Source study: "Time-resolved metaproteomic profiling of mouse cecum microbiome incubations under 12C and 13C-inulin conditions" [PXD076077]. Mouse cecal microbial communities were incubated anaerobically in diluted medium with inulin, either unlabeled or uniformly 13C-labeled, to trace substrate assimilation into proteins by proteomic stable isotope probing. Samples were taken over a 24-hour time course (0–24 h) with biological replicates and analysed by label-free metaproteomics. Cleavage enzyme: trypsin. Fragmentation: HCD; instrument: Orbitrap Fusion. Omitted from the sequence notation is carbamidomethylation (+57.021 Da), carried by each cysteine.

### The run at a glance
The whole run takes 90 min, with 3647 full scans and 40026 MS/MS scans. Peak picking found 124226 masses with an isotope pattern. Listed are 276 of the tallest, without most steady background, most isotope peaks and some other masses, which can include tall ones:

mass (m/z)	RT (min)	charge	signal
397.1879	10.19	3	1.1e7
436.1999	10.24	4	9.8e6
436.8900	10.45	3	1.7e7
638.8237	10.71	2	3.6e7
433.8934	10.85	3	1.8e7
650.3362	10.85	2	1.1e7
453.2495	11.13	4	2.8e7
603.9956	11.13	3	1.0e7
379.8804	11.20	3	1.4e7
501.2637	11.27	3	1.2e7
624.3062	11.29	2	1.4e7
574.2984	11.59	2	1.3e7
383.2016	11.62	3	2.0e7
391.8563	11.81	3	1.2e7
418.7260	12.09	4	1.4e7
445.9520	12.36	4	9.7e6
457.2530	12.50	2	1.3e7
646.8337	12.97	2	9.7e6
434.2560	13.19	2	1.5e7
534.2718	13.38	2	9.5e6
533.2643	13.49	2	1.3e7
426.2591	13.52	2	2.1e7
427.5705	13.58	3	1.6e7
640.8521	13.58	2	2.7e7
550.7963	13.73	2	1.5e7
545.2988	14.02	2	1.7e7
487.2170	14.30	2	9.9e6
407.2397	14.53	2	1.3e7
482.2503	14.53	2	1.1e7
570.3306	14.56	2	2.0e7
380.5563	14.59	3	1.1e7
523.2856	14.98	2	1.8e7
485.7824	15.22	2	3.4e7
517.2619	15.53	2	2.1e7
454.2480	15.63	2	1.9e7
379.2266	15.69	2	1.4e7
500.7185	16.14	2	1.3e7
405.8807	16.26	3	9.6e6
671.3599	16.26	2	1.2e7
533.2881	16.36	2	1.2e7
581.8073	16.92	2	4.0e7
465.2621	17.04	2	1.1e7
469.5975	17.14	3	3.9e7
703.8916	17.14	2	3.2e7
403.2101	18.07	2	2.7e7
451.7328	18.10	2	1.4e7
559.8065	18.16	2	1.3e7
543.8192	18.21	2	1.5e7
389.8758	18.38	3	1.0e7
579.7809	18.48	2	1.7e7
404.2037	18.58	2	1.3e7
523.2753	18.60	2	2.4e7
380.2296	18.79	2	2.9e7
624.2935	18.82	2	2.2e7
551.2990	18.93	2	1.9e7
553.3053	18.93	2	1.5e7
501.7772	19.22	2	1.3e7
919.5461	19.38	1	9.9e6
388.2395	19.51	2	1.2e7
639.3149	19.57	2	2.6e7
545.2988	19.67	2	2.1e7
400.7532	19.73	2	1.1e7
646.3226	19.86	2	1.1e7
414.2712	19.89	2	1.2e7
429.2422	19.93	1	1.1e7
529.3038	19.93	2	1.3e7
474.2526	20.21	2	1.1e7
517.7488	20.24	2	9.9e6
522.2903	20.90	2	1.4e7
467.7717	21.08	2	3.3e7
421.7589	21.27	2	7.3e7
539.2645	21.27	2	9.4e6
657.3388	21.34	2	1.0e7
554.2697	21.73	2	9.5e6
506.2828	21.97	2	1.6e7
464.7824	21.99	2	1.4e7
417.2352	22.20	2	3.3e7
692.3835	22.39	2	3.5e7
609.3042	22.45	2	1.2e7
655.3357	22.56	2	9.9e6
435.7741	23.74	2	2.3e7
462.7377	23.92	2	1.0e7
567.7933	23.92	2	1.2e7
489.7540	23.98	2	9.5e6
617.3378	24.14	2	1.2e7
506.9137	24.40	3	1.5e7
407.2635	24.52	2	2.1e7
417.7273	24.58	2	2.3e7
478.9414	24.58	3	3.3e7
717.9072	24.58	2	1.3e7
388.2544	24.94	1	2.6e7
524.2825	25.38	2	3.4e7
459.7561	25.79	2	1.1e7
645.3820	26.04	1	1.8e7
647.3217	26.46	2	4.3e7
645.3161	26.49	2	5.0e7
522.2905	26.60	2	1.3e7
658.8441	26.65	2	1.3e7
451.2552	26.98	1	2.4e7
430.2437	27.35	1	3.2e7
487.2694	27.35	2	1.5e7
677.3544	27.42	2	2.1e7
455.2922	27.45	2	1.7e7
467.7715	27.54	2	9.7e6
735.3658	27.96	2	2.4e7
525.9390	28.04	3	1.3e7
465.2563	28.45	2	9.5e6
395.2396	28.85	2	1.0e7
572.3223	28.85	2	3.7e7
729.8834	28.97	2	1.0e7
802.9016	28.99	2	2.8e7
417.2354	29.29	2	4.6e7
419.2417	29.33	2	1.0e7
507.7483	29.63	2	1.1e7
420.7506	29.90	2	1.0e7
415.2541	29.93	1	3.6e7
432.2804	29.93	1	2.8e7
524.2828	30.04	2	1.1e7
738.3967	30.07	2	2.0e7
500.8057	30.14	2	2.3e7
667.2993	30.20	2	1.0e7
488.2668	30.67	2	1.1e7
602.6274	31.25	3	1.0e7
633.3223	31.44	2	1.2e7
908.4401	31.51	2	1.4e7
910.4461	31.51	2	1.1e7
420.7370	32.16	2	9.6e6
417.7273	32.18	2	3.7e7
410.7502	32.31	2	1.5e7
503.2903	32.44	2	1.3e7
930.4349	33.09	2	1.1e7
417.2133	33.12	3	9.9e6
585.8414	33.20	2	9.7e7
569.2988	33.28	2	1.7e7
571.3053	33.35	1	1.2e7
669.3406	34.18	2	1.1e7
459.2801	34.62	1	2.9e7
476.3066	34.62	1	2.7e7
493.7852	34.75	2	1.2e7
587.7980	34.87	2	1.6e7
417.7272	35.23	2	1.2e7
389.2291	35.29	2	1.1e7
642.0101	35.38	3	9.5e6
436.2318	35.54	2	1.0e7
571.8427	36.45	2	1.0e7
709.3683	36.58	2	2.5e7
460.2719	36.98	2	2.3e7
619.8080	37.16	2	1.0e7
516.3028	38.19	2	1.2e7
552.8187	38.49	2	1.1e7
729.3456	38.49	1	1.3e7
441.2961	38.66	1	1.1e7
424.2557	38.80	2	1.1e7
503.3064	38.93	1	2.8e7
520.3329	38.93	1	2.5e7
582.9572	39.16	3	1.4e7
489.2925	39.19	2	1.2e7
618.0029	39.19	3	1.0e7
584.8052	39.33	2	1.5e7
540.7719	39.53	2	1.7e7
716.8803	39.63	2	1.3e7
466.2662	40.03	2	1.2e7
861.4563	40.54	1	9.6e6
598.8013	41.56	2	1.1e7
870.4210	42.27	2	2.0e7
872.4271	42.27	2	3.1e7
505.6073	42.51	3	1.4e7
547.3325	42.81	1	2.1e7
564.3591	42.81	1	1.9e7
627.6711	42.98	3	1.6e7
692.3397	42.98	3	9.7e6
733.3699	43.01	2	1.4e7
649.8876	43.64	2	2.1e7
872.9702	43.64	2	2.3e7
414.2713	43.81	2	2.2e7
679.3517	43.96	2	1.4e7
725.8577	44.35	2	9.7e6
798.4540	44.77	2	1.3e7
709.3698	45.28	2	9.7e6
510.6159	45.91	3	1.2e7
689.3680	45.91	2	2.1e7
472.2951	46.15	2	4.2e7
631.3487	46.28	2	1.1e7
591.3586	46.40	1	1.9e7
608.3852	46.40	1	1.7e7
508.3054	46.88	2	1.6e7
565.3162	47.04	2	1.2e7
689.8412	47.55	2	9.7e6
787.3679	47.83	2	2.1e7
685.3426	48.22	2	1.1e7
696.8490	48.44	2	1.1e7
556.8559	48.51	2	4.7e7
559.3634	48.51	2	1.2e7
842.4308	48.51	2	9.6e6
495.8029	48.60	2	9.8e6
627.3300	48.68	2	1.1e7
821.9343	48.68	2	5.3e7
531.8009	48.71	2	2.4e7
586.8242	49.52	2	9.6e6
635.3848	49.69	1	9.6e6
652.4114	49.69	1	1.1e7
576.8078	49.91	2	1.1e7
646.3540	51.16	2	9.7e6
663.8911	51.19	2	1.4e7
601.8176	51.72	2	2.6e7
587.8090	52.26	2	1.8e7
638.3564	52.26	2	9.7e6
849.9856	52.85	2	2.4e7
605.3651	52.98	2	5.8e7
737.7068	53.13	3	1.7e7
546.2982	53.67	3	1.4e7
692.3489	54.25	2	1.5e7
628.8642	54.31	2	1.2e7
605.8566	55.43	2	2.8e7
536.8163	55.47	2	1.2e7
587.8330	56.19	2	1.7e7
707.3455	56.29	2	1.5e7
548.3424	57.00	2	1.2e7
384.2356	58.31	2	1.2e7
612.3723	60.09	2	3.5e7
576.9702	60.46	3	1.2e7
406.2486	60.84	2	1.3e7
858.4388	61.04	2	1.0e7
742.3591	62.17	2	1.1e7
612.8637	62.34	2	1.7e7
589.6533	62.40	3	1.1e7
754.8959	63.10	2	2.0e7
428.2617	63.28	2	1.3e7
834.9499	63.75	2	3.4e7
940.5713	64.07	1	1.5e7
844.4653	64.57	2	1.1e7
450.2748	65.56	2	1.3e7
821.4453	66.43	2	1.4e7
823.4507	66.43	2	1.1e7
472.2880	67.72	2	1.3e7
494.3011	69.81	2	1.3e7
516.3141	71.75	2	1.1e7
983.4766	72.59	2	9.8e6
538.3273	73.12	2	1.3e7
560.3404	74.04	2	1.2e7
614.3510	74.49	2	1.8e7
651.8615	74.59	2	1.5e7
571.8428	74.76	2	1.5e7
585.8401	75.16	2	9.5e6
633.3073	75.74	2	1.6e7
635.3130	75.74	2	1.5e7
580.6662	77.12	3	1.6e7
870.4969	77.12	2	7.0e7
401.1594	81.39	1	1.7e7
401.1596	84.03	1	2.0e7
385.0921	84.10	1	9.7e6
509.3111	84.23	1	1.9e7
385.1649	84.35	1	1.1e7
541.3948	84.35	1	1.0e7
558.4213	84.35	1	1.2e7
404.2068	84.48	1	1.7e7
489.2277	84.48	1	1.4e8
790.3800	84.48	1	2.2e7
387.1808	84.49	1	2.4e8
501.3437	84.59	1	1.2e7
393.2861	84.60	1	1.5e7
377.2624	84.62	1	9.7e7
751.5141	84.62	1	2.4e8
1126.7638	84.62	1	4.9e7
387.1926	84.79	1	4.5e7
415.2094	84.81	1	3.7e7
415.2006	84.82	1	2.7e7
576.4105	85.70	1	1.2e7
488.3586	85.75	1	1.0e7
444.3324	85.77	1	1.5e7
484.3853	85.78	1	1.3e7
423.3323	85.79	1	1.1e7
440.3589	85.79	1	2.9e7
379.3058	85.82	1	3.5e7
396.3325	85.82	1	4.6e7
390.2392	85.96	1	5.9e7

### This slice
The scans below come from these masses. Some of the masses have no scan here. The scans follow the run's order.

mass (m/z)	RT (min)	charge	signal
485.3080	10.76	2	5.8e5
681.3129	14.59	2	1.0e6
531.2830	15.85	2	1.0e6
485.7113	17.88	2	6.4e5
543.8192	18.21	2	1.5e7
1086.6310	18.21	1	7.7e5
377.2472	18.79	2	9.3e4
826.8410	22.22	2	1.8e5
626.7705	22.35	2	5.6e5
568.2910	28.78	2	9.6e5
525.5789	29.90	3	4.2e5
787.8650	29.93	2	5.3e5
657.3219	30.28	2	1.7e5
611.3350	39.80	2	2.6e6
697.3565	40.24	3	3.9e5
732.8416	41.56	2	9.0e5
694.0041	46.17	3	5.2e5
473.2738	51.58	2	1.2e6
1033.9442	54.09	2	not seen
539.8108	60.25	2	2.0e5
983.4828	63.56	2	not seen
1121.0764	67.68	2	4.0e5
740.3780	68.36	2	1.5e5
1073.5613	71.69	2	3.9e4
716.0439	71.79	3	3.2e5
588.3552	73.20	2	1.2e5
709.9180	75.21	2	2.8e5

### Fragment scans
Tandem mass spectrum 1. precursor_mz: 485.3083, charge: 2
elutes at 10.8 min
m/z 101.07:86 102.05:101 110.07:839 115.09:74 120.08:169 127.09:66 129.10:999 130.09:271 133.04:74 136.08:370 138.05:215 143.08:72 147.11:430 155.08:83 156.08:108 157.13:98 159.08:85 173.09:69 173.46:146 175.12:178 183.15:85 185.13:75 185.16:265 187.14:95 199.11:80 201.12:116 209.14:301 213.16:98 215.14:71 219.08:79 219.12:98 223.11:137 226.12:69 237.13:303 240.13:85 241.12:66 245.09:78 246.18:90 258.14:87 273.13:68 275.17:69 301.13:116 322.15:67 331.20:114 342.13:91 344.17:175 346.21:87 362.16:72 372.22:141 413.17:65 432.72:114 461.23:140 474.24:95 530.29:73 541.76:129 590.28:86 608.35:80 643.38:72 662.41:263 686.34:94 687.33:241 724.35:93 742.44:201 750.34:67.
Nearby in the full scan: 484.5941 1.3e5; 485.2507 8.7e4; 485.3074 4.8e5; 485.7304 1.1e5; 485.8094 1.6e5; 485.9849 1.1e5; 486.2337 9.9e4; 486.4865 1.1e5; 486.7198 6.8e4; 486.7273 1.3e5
Fragment annotation:
y1 +K: 147.11
y3 +AG: 275.17
y4 +P: 372.22
y6 +SA: 530.29
y7 +I: 643.38
y8 +V: 742.44
y1-H2O: 129.10
y1-NH3: 130.09
y3-NH3: 258.14
What it could be:
- KVVISAPAGK (90%)

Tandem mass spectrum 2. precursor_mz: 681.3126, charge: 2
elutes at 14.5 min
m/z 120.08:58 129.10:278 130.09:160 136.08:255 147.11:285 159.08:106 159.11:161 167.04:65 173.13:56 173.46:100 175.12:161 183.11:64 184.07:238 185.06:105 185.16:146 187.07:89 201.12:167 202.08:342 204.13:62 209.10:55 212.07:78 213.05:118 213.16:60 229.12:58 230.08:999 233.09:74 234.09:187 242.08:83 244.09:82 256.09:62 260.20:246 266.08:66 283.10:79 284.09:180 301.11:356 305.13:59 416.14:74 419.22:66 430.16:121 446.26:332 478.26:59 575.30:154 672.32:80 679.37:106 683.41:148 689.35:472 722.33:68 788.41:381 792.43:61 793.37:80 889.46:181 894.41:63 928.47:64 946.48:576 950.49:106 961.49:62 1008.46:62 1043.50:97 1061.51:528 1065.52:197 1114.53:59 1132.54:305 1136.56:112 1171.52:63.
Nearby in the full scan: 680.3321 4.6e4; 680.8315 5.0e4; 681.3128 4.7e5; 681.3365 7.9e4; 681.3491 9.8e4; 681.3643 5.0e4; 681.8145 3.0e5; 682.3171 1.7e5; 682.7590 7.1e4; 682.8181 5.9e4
Fragment annotation:
y1 +K: 147.11
y2 +I: 260.20
y4 +GE: 446.26
y5 +E: 575.30
y6 +N: 689.35
y7 +V: 788.41
y8 +T: 889.46
y9 +G: 946.48
y10 +D: 1061.51
y11 +A: 1132.54
b2 +ND: 230.08
b3 +A: 301.11
b4 +D: 416.14
y1-H2O: 129.10
y1-NH3: 130.09
y9-H2O: 928.47
y10-H2O: 1043.50
y11-H2O: 1114.53
b2-H2O: 212.07
b2-NH3: 213.05
b3-H2O: 283.10
b3-NH3: 284.09
a2: 202.08
GT internal: 159.08
TV-CO internal: 173.13
TV-H2O internal: 183.11
DA internal: 187.07
TV internal: 201.12
NE internal: 244.09
NEGE internal: 430.16
What it could be:
- NDADGTVNEGEIK (99%)

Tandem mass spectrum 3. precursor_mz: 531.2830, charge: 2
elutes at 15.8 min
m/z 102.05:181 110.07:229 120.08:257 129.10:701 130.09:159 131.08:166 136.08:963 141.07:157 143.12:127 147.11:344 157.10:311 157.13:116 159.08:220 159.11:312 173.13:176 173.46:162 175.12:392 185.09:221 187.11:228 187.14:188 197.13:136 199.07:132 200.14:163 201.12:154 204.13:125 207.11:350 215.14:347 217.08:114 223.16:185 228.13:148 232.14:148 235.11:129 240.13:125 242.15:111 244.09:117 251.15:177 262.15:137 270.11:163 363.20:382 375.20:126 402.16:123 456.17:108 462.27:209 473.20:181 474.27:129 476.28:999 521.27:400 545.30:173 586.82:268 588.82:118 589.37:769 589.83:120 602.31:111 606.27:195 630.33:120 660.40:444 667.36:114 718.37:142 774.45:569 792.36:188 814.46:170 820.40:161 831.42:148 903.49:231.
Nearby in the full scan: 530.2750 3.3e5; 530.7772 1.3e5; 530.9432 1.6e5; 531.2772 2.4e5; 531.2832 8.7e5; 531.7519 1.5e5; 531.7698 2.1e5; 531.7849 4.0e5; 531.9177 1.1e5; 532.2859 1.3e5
Fragment annotation:
y1 +R: 175.12
y2 +S: 262.15
y3 +T: 363.20
y4 +L: 476.28
y5 +I: 589.37
y6 +A: 660.40
y7 +N: 774.45
y8 +E: 903.49
b2 +AS: 159.08
b4 +EN: 402.16
b5 +A: 473.20
b2-H2O: 141.07
b3-H2O: 270.11
b5-NH3: 456.17
a2: 131.08
imm. E: 102.05
What it could be:
- ASENAILTSR (99%)

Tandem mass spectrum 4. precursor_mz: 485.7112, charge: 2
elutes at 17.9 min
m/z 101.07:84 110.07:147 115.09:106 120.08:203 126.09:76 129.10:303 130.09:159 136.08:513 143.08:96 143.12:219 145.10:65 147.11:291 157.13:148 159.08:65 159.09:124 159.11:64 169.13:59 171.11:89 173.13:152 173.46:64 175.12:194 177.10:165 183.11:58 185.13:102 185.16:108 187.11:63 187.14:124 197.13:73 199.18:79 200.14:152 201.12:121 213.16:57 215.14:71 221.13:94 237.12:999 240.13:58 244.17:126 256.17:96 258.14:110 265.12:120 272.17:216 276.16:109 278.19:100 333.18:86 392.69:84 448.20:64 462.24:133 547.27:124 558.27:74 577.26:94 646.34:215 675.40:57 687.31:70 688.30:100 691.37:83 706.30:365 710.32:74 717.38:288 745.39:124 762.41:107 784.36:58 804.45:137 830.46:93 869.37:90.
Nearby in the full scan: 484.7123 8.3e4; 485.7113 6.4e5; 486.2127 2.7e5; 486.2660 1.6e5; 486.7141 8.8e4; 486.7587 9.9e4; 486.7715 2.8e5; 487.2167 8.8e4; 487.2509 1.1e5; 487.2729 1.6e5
Fragment annotation:
y1 +K: 147.11
y2 +E: 276.16
y3 +W: 462.24
y4 +D: 577.26
y5 +E: 706.30
y6 +Y: 869.37
b2 +TY: 265.12
y1-H2O: 129.10
y1-NH3: 130.09
y2-H2O: 258.14
y5-H2O: 688.30
a2: 237.12
imm. Y: 136.08
imm. W: 159.09
What it could be:
- TYEDWEK (99%)

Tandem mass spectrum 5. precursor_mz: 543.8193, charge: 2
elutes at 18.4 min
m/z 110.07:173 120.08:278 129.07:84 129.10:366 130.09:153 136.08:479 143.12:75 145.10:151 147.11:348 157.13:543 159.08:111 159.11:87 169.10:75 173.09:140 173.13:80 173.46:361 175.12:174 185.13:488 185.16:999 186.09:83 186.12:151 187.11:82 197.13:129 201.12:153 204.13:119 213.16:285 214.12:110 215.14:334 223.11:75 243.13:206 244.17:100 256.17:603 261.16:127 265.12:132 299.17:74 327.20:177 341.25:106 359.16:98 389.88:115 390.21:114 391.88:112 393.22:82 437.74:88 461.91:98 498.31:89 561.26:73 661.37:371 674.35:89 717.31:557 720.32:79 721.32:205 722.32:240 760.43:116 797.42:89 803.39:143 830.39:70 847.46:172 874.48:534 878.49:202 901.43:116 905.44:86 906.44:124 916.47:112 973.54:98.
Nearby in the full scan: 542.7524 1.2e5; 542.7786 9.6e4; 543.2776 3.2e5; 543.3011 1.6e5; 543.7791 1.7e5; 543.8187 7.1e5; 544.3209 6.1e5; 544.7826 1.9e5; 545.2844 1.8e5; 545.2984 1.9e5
Fragment annotation:
y1 +K: 147.11
y4 +HTL: 498.31
y5 +Y: 661.37
y6 +V: 760.43
y7 +N: 874.48
y7++: 437.74
y8 +V: 973.54
b2 +IV: 213.16
b3 +N: 327.20
y1-H2O: 129.10
y1-NH3: 130.09
a2: 185.16
imm. H: 110.07
imm. Y: 136.08
What it could be:
- IVNVYHTLK (99%)

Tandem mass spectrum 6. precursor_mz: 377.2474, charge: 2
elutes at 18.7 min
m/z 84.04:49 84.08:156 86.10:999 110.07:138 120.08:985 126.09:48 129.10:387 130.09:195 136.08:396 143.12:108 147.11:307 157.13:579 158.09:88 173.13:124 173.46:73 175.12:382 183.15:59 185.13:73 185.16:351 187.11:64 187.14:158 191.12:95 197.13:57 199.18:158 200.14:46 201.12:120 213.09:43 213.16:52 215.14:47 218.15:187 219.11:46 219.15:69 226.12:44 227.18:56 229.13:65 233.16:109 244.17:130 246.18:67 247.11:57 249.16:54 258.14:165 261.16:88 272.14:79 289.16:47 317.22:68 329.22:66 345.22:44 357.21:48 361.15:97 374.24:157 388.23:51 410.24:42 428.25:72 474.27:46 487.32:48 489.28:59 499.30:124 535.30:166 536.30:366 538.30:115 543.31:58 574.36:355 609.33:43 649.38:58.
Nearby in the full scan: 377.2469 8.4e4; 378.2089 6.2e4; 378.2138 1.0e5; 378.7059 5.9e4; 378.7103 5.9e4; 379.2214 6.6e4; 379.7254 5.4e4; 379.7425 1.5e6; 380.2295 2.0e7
Fragment annotation:
y1 +K: 147.11
y2 +P: 244.17
y4 +PS: 428.25
b2 +VI: 213.16
y1-H2O: 129.10
y1-NH3: 130.09
y4-H2O: 410.24
a2: 185.16
imm. K-NH3: 84.08
imm. L/I: 86.10
What it could be:
- VIIPSPK (30%)
- ILVPSPK (25%)
Another sequence also explains some of the peaks.

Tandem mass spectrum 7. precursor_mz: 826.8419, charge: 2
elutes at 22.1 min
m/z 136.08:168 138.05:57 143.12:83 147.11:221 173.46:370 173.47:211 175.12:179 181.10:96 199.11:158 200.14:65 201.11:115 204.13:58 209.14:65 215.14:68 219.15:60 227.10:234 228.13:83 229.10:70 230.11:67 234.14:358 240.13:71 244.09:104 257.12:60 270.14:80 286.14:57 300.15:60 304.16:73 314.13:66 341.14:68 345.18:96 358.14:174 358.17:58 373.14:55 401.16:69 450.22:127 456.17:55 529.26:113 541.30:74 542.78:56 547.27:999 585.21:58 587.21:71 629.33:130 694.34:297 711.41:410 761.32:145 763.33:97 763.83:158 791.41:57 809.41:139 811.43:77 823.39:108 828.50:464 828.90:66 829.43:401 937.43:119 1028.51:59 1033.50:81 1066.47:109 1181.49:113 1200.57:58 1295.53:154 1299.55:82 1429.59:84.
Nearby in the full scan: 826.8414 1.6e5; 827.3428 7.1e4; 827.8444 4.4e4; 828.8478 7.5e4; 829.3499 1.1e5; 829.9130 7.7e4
Fragment annotation:
y1 +K: 147.11
y2 +S: 234.14
y4 +SE: 450.22
y5 +P: 547.27
y6 +F: 694.34
y7 +E: 823.39
y8 +N: 937.43
y9 +E: 1066.47
y10 +D: 1181.49
y11 +N: 1295.53
y13++ +PE: 761.32
b2 +MP: 229.10
b3 +E: 358.14
b5 +ND: 587.21
y3-H2O: 345.18
y5-H2O: 529.26
a2: 201.11
PSE internal: 314.13
PEN internal: 341.14
ENE internal: 373.14
PSES internal: 401.16
PEND internal: 456.17
PENDE internal: 585.21
What it could be:
- MPENDENEFPSESK (99%)

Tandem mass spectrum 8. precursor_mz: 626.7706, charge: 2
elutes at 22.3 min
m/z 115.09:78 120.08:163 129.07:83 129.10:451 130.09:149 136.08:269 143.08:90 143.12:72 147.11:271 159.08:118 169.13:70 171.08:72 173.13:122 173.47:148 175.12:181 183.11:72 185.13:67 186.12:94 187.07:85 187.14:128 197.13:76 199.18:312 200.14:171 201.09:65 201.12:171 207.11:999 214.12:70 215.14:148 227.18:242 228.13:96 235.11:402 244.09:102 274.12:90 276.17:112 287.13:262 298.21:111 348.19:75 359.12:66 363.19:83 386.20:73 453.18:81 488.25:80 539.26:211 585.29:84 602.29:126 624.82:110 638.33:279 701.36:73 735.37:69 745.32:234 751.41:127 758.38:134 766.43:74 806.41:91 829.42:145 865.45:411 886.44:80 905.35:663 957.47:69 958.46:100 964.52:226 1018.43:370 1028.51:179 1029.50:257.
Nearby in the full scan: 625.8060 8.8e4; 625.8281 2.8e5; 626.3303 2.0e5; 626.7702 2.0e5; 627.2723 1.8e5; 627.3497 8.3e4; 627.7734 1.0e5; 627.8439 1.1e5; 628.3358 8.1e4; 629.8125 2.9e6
Fragment annotation:
y1 +K: 147.11
y5: 585.29
y6 +C: 745.32
y7 +C: 905.35
y7++: 453.18
y8 +I: 1018.43
b2 +SF: 235.11
b3 +I: 348.19
y1-H2O: 129.10
y1-NH3: 130.09
a2: 207.11
imm. F: 120.08
imm. Y: 136.08
What it could be:
- SFICCSSTYK (99%)

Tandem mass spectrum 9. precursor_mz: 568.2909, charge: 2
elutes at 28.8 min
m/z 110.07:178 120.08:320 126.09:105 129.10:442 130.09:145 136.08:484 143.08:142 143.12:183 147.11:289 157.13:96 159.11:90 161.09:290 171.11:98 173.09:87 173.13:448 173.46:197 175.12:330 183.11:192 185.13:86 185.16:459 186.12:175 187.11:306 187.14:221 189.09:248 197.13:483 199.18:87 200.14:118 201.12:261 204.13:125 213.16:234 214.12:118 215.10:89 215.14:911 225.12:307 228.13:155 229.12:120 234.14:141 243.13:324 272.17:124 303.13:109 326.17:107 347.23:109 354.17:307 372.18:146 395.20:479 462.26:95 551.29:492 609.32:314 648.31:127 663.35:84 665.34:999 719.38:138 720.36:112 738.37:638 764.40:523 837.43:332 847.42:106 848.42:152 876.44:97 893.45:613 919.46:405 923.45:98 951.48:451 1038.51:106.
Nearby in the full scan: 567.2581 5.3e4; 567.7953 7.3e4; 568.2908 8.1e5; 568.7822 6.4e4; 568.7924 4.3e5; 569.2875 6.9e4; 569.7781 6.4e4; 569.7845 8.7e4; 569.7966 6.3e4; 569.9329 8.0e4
Fragment annotation:
y1 +R: 175.12
y3 +GY: 395.20
y5 +GV: 551.29
y6 +N: 665.34
y7 +V: 764.40
y8 +E: 893.45
b2 +EL: 243.13
b3 +E: 372.18
y6-NH3: 648.31
b2-H2O: 225.12
b3-H2O: 354.17
a2: 215.14
GVG internal: 214.12
imm. Y: 136.08
What it could be:
- ELEVNGVGYR (99%)

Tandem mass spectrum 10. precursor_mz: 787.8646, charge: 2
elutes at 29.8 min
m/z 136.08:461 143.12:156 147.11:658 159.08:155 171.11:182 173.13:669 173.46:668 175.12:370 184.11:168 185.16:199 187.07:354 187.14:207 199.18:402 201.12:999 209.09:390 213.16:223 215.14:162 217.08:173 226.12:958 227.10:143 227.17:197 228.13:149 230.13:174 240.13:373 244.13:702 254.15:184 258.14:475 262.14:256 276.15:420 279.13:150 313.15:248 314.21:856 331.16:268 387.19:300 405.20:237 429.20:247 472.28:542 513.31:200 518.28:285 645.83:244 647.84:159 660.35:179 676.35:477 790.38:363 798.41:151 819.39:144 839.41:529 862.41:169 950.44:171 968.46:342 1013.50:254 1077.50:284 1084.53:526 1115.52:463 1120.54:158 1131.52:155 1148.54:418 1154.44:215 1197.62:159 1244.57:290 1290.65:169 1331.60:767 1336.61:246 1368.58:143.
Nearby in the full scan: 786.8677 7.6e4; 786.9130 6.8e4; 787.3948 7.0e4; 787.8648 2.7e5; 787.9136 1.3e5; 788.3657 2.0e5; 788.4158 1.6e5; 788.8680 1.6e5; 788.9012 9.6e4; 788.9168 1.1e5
Fragment annotation:
y1 +K: 147.11
y2 +E: 276.15
y3 +E: 405.20
y4 +L: 518.28
y6 +GT: 676.35
y7 +Y: 839.41
y8 +E: 968.46
y9 +F: 1115.52
y10 +E: 1244.57
y11 +S: 1331.60
b2 +DK: 244.13
b3 +S: 331.16
y2-H2O: 258.14
y3-H2O: 387.19
y8-H2O: 950.44
b2-H2O: 226.12
b2-NH3: 227.10
b3-H2O: 313.15
imm. Y: 136.08
What it could be:
- DKSEFEYGTLEEK (99%)
Apparently also in the isolation window: TVLIANTSDM[Oxidation]PVAAR/2 at m/z 787.91, with y1 175.12, b2 201.12, b3 314.21, y5 513.31, y6 660.35, y8 862.41, y10 1077.50, y11 1148.54

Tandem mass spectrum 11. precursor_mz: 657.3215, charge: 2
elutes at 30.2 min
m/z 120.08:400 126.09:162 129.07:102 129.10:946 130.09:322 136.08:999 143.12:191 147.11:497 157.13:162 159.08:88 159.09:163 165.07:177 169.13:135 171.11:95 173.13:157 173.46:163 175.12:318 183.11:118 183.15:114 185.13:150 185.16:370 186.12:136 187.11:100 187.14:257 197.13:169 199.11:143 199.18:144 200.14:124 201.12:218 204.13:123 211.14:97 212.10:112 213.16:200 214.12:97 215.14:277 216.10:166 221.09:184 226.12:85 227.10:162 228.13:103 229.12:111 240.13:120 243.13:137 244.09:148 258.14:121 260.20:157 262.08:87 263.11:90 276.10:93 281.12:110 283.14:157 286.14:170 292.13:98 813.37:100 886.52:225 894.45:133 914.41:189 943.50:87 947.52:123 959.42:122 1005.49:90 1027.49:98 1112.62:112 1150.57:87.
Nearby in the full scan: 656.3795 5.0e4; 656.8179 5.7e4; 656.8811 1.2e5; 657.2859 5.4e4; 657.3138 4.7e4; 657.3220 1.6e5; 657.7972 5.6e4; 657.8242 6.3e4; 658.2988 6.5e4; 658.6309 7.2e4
Fragment annotation:
y1 +K: 147.11
y7: 813.37
y8 +T: 914.41
y9 +L: 1027.49
b3 +GDI: 286.14
y1-H2O: 129.10
y1-NH3: 130.09
a3: 258.14
imm. Y: 136.08
What it could be:
- GDILTEGYSTEK as its M+1 isotope (65%)

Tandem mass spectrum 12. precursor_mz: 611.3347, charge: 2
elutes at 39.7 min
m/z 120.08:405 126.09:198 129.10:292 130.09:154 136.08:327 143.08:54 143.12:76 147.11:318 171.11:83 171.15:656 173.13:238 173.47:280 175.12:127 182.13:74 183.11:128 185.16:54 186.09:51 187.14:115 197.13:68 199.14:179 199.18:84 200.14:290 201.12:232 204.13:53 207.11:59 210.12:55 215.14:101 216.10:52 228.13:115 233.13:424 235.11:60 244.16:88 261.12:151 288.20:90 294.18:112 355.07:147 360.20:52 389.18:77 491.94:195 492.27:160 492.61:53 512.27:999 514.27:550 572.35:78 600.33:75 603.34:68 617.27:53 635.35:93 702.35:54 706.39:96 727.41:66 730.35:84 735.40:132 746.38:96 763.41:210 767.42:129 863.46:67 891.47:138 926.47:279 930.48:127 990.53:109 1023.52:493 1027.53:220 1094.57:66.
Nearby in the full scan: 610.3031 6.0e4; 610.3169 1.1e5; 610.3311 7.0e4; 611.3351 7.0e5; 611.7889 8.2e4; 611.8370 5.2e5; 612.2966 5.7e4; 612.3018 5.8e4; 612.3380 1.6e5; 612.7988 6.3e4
Fragment annotation:
y1 +K: 147.11
y2 +F: 294.18
y5 +NNL: 635.35
y6 +Q: 763.41
y7 +Y: 926.47
y8 +P: 1023.52
y8++: 512.27
b2 +VV: 199.14
y1-H2O: 129.10
y1-NH3: 130.09
y6-NH3: 746.38
a2: 171.15
PYQ internal: 389.18
PYQNN internal: 617.27
PYQNNL internal: 730.35
imm. F: 120.08
imm. Y: 136.08
What it could be:
- VVPYQNNLFK (99%)

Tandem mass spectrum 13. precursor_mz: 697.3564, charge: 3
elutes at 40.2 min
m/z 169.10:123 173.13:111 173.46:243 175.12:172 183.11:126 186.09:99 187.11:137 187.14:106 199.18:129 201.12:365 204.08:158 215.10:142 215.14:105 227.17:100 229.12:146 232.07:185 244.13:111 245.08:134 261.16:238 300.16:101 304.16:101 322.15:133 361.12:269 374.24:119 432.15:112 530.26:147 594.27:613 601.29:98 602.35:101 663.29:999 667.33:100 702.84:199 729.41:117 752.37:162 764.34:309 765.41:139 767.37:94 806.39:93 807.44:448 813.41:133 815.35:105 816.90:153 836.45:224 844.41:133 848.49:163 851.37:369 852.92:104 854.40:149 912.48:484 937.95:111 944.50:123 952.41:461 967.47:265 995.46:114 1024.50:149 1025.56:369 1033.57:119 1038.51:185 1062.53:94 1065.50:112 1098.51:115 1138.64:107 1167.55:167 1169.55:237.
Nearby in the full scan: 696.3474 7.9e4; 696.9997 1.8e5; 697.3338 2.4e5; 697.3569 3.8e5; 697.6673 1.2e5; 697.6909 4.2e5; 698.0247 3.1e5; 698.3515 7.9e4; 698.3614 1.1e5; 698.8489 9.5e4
Fragment annotation:
y2 +NK: 261.16
y3 +I: 374.24
y5 +DI: 602.35
y6 +Y: 765.41
y7 +A: 836.45
y9 +DM[Oxidation]: 1098.51
y10 +A: 1169.55
y2-NH3: 244.13
a2: 215.14
What it could be:
- LEAIHKEVADM[Oxidation]AYDIINK as its M+1 isotope (75%)

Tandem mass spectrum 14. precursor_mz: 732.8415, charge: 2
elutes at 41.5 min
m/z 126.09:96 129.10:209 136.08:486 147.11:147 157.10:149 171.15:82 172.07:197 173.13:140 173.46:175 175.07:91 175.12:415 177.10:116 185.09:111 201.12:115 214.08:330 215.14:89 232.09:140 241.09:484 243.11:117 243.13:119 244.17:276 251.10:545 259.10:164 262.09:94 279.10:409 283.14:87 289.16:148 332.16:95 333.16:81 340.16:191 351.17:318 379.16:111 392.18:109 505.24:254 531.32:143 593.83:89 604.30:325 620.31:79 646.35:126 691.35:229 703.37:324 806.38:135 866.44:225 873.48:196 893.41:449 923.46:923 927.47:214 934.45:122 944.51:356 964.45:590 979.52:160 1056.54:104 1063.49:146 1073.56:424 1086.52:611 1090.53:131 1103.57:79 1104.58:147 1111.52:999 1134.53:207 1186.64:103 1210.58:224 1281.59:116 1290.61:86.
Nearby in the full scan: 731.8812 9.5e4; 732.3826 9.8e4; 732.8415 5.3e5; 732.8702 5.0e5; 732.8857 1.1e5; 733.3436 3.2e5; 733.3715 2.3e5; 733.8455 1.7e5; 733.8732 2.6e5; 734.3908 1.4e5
Fragment annotation:
y1 +R: 175.12
y2 +N: 289.16
y4 +SE: 505.24
y5 +V: 604.30
y6 +V: 703.37
y7 +Y: 866.44
y8 +G: 923.46
y9 +Y: 1086.52
y11 +GF: 1290.61
b2 +SS: 175.07
b3 +G: 232.09
b4 +F: 379.16
b3-H2O: 214.08
a4: 351.17
imm. Y: 136.08
What it could be:
- SSGFYGYVVSENR (99%)

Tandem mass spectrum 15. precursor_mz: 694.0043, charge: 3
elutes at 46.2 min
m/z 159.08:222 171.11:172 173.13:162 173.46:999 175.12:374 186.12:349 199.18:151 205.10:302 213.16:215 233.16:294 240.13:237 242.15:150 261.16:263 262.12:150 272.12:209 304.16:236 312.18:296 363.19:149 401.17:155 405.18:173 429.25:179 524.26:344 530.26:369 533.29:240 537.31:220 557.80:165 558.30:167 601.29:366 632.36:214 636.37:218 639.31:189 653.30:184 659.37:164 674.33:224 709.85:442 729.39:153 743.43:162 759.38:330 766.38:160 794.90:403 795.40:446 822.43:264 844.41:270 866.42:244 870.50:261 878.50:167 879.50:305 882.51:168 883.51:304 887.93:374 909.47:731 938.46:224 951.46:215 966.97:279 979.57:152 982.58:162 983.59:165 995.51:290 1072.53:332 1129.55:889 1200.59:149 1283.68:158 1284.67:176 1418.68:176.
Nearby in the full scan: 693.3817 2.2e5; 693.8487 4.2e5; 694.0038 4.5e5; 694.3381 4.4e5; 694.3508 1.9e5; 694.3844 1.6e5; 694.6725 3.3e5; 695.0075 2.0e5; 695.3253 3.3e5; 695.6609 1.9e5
Fragment annotation: -
What it could be: not identified

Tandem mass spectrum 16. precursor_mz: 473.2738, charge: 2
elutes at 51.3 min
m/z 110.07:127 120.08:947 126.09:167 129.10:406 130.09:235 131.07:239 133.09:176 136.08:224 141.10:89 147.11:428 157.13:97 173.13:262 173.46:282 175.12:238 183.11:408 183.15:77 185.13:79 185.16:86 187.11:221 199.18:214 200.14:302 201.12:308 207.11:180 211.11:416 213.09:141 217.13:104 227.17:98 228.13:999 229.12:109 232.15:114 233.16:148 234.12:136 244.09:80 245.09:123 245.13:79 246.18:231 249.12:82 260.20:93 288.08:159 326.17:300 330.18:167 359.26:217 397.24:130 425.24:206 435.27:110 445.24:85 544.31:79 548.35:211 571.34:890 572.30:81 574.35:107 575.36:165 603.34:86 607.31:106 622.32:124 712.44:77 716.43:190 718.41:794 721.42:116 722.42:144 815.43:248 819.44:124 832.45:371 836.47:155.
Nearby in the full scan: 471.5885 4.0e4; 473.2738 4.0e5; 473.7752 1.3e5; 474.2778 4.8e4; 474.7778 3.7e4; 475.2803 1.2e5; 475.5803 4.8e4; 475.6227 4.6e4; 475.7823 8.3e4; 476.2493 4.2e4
Fragment annotation:
y1 +K: 147.11
y2 +V: 246.18
y3 +L: 359.26
y5 +PD: 571.34
y6 +F: 718.41
y7 +N: 832.45
b2 +LN: 228.13
y1-H2O: 129.10
y1-NH3: 130.09
y7-NH3: 815.43
b2-NH3: 211.11
a2: 200.14
DL-CO internal: 201.12
PD internal: 213.09
FP-CO internal: 217.13
DL internal: 229.12
FP internal: 245.13
PDL internal: 326.17
PDLV internal: 425.24
imm. F: 120.08
What it could be:
- LNFPDLVK (90%)

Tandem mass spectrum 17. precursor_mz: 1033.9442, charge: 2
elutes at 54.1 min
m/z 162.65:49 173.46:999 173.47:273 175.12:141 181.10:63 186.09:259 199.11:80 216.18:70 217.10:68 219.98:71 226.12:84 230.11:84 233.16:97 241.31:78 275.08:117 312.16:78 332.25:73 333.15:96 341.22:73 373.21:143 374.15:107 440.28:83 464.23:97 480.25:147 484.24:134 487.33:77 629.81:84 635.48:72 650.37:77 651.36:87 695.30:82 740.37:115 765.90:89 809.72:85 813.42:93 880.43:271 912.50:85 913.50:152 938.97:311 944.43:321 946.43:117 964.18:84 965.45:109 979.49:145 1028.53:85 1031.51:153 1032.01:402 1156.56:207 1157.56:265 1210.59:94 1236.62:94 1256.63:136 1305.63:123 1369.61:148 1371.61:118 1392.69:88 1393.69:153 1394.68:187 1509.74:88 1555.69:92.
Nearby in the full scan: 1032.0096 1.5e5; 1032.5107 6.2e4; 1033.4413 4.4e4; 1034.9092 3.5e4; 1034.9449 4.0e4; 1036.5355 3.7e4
Fragment annotation:
y1 +R: 175.12
y4 +AMS: 464.23
y6 +YL: 740.37
y10: 1156.56
b2 +AN: 186.09
b3 +F: 333.15
y10 13C: 1157.56
What it could be:
- ANFMGECTEVGMYLAMSR (80%)

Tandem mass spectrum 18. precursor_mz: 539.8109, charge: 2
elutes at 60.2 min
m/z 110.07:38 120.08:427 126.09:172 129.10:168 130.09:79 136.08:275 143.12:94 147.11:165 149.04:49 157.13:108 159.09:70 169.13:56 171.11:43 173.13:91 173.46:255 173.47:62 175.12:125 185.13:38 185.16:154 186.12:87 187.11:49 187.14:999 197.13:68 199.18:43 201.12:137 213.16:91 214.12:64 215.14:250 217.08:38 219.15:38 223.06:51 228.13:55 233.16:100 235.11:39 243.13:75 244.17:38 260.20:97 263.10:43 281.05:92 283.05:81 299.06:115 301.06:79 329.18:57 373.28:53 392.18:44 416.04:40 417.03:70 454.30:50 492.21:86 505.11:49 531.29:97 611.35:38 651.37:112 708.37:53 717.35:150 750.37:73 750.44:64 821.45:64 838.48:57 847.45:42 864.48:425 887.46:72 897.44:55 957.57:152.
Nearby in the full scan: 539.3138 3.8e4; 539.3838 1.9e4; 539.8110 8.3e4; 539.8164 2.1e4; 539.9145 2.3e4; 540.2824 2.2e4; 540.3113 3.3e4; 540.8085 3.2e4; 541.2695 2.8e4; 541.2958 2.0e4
Fragment annotation:
y1 +K: 147.11
y2 +L: 260.20
y3 +I: 373.28
y5 +YD: 651.37
y6 +V: 750.44
y7 +N: 864.48
b2 +TI: 215.14
b3 +N: 329.18
y1-H2O: 129.10
y1-NH3: 130.09
y7-NH3: 847.45
b2-H2O: 197.13
a2: 187.14
YDI internal: 392.18
NVYD internal: 492.21
imm. Y: 136.08
What it could be:
- TINVYDILK (99%)

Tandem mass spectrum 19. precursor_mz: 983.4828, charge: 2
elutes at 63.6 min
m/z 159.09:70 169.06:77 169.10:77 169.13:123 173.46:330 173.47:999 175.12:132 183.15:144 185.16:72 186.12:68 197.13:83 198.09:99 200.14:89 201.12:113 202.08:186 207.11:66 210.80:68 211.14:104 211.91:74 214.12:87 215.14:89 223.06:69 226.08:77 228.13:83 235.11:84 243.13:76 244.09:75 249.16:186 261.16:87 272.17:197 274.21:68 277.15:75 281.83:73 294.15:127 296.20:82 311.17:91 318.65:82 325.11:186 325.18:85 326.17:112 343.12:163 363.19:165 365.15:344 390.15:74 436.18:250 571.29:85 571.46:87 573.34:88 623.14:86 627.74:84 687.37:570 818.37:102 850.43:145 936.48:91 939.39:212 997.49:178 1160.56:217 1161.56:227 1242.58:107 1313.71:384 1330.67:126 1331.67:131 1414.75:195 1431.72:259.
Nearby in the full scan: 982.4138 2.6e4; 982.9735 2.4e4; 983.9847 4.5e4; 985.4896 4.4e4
Fragment annotation:
y3 +SEK: 363.19
y7: 687.37
y8 +Y: 850.43
y9 +F: 997.49
y10 +Y: 1160.56
y12 +GL: 1330.67
y13 +T: 1431.72
b2 +SN: 202.08
b3 +Y: 365.15
b4 +A: 436.18
AGV internal: 228.13
PAGV internal: 325.18
y10 13C: 1161.56
y12 13C: 1331.67
What it could be:
- SNYAVTGLYFYPAGVSEK (99%)

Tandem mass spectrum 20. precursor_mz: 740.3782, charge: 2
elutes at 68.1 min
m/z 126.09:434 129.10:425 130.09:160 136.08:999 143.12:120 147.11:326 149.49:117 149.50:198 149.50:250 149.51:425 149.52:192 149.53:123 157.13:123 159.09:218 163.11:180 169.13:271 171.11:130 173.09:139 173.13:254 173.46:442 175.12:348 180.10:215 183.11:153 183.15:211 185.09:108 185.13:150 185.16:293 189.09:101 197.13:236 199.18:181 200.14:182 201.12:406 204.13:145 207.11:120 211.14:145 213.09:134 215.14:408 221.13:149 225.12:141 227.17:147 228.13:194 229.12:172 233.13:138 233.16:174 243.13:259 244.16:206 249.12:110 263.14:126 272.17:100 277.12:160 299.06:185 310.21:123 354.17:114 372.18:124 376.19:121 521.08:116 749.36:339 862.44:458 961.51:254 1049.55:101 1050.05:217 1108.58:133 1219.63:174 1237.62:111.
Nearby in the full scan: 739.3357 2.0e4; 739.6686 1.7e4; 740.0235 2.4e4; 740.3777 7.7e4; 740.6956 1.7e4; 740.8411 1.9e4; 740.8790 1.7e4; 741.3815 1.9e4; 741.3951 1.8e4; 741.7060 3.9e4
Fragment annotation:
y1 +R: 175.12
y2 +P: 272.17
y6: 749.36
y7 +I: 862.44
y8 +V: 961.51
y9 +F: 1108.58
y10 +E: 1237.62
b2 +EI: 243.13
b3 +E: 372.18
b2-H2O: 225.12
b3-H2O: 354.17
a2: 215.14
EFV internal: 376.19
What it could be:
- EIEFVISEFNPR (99%)

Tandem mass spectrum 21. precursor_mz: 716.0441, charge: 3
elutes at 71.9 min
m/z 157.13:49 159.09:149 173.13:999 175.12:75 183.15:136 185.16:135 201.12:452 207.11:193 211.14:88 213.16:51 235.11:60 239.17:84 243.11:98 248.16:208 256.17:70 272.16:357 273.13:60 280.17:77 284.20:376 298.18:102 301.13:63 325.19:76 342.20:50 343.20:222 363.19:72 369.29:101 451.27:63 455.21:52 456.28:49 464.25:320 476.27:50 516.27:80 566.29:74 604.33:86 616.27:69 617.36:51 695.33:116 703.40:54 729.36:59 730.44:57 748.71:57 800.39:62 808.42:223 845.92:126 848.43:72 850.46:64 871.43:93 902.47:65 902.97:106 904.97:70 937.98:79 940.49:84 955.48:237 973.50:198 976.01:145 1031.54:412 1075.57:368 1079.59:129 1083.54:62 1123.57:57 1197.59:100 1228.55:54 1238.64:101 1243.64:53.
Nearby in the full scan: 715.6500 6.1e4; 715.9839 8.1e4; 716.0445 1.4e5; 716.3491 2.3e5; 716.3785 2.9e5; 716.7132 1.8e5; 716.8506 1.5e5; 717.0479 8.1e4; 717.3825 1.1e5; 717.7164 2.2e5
Fragment annotation:
y2 +TK: 248.16
y3 +D: 363.19
y4 +L: 476.27
y5 +Q: 604.33
y6 +V: 703.40
y7 +F: 850.46
y9 +PQ: 1075.57
y10 +Y: 1238.64
y14++: 845.92
y15++ +L: 902.47
y16++ +A: 937.98
y17++ +A: 973.50
b2 +SL: 201.12
b3 +A: 272.16
b4 +A: 343.20
b5 +L: 456.28
b4-H2O: 325.19
a2: 173.13
LV-CO internal: 185.16
LV internal: 213.16
LAA internal: 256.17
HY-CO internal: 273.13
ALV internal: 284.20
HY internal: 301.13
LVE internal: 342.20
y15++ 13C: 902.97
What it could be:
- SLAALVESHYPQFVQLDTK (99%)

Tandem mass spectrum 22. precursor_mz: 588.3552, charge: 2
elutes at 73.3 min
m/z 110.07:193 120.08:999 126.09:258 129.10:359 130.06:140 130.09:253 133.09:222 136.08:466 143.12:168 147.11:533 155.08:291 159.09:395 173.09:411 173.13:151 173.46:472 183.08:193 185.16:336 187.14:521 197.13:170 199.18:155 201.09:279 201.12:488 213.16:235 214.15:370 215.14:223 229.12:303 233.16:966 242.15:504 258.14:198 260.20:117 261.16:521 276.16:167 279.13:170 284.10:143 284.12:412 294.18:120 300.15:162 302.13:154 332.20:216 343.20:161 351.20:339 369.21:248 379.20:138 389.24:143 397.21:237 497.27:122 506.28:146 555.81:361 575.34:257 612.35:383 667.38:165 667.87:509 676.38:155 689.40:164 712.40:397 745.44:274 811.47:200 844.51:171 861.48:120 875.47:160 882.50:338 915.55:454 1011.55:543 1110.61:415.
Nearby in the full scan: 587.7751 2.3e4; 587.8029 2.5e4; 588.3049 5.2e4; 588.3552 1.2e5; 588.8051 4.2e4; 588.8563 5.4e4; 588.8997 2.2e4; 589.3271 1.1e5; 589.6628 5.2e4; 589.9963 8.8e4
Fragment annotation:
y1 +K: 147.11
y2 +L: 260.20
y7: 745.44
y8 +V: 844.51
y9 +A: 915.55
b2 +FL: 261.16
b3 +A: 332.20
y1-H2O: 129.10
y1-NH3: 130.09
b8-H2O: 811.47
a2: 233.16
imm. F: 120.08
What it could be:
- FLAVGDLISLK (99%)
Apparently also in the isolation window: EATLQIVEAVHSVLEK/3 at m/z 589.33, with b2 201.09, y2 276.16, b3 302.13, y3 389.24, y5 575.34, y6 712.40, y8 882.50, y9 1011.55, y10 1110.61

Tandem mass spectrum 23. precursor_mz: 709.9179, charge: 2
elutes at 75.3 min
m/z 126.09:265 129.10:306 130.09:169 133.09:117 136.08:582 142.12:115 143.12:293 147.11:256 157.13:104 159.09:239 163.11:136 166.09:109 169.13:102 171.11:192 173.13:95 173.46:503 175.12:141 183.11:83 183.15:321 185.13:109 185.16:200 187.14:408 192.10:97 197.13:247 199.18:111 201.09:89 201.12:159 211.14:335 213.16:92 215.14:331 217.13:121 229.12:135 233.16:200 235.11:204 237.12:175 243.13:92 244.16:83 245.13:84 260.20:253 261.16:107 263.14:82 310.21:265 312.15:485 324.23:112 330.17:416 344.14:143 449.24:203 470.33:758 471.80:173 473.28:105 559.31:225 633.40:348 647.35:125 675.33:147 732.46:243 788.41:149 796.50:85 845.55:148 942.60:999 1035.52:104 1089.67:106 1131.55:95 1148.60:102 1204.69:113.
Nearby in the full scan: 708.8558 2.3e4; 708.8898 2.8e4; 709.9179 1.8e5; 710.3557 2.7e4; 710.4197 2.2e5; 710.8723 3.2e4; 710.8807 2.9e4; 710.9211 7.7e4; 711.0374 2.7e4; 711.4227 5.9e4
Fragment annotation:
y1 +K: 147.11
y2 +L: 260.20
y4 +PI: 470.33
y5 +Y: 633.40
y6 +V: 732.46
y7 +L: 845.55
y8 +P: 942.60
y8++: 471.80
y9 +F: 1089.67
y10 +D: 1204.69
b2 +LT: 215.14
b3 +D: 330.17
y1-H2O: 129.10
y1-NH3: 130.09
b2-H2O: 197.13
b3-H2O: 312.15
a2: 187.14
PL-CO internal: 183.15
LV-CO internal: 185.16
PL internal: 211.14
LV internal: 213.16
FP-CO internal: 217.13
FP internal: 245.13
VY internal: 263.14
PLV internal: 310.21
PIL internal: 324.23
PLVY internal: 473.28
imm. Y: 136.08
What it could be:
- LTDFPLVYPILK (99%)

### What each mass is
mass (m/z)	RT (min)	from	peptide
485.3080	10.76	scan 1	KVVISAPAGK
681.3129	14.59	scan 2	NDADGTVNEGEIK
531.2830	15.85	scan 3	ASENAILTSR
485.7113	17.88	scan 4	TYEDWEK
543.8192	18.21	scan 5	IVNVYHTLK
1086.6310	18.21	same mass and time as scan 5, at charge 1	IVNVYHTLK
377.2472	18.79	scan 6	VIIPSPK (only a guess)
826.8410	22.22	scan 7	MPENDENEFPSESK
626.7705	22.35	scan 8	SFICCSSTYK
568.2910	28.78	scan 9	ELEVNGVGYR
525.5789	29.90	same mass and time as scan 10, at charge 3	DKSEFEYGTLEEK
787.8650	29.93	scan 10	DKSEFEYGTLEEK
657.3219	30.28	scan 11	GDILTEGYSTEK as its M+1 isotope (uncertain)
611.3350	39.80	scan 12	VVPYQNNLFK
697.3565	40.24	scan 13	LEAIHKEVADM[Oxidation]AYDIINK as its M+1 isotope (uncertain)
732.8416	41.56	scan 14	SSGFYGYVVSENR
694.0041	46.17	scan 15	unknown
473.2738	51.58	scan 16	LNFPDLVK
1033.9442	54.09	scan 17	ANFMGECTEVGMYLAMSR (uncertain)
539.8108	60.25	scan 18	TINVYDILK
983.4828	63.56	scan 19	SNYAVTGLYFYPAGVSEK
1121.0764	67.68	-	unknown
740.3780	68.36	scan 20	EIEFVISEFNPR
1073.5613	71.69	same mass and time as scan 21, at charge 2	SLAALVESHYPQFVQLDTK
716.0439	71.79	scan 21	SLAALVESHYPQFVQLDTK
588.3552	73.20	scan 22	FLAVGDLISLK
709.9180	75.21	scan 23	LTDFPLVYPILK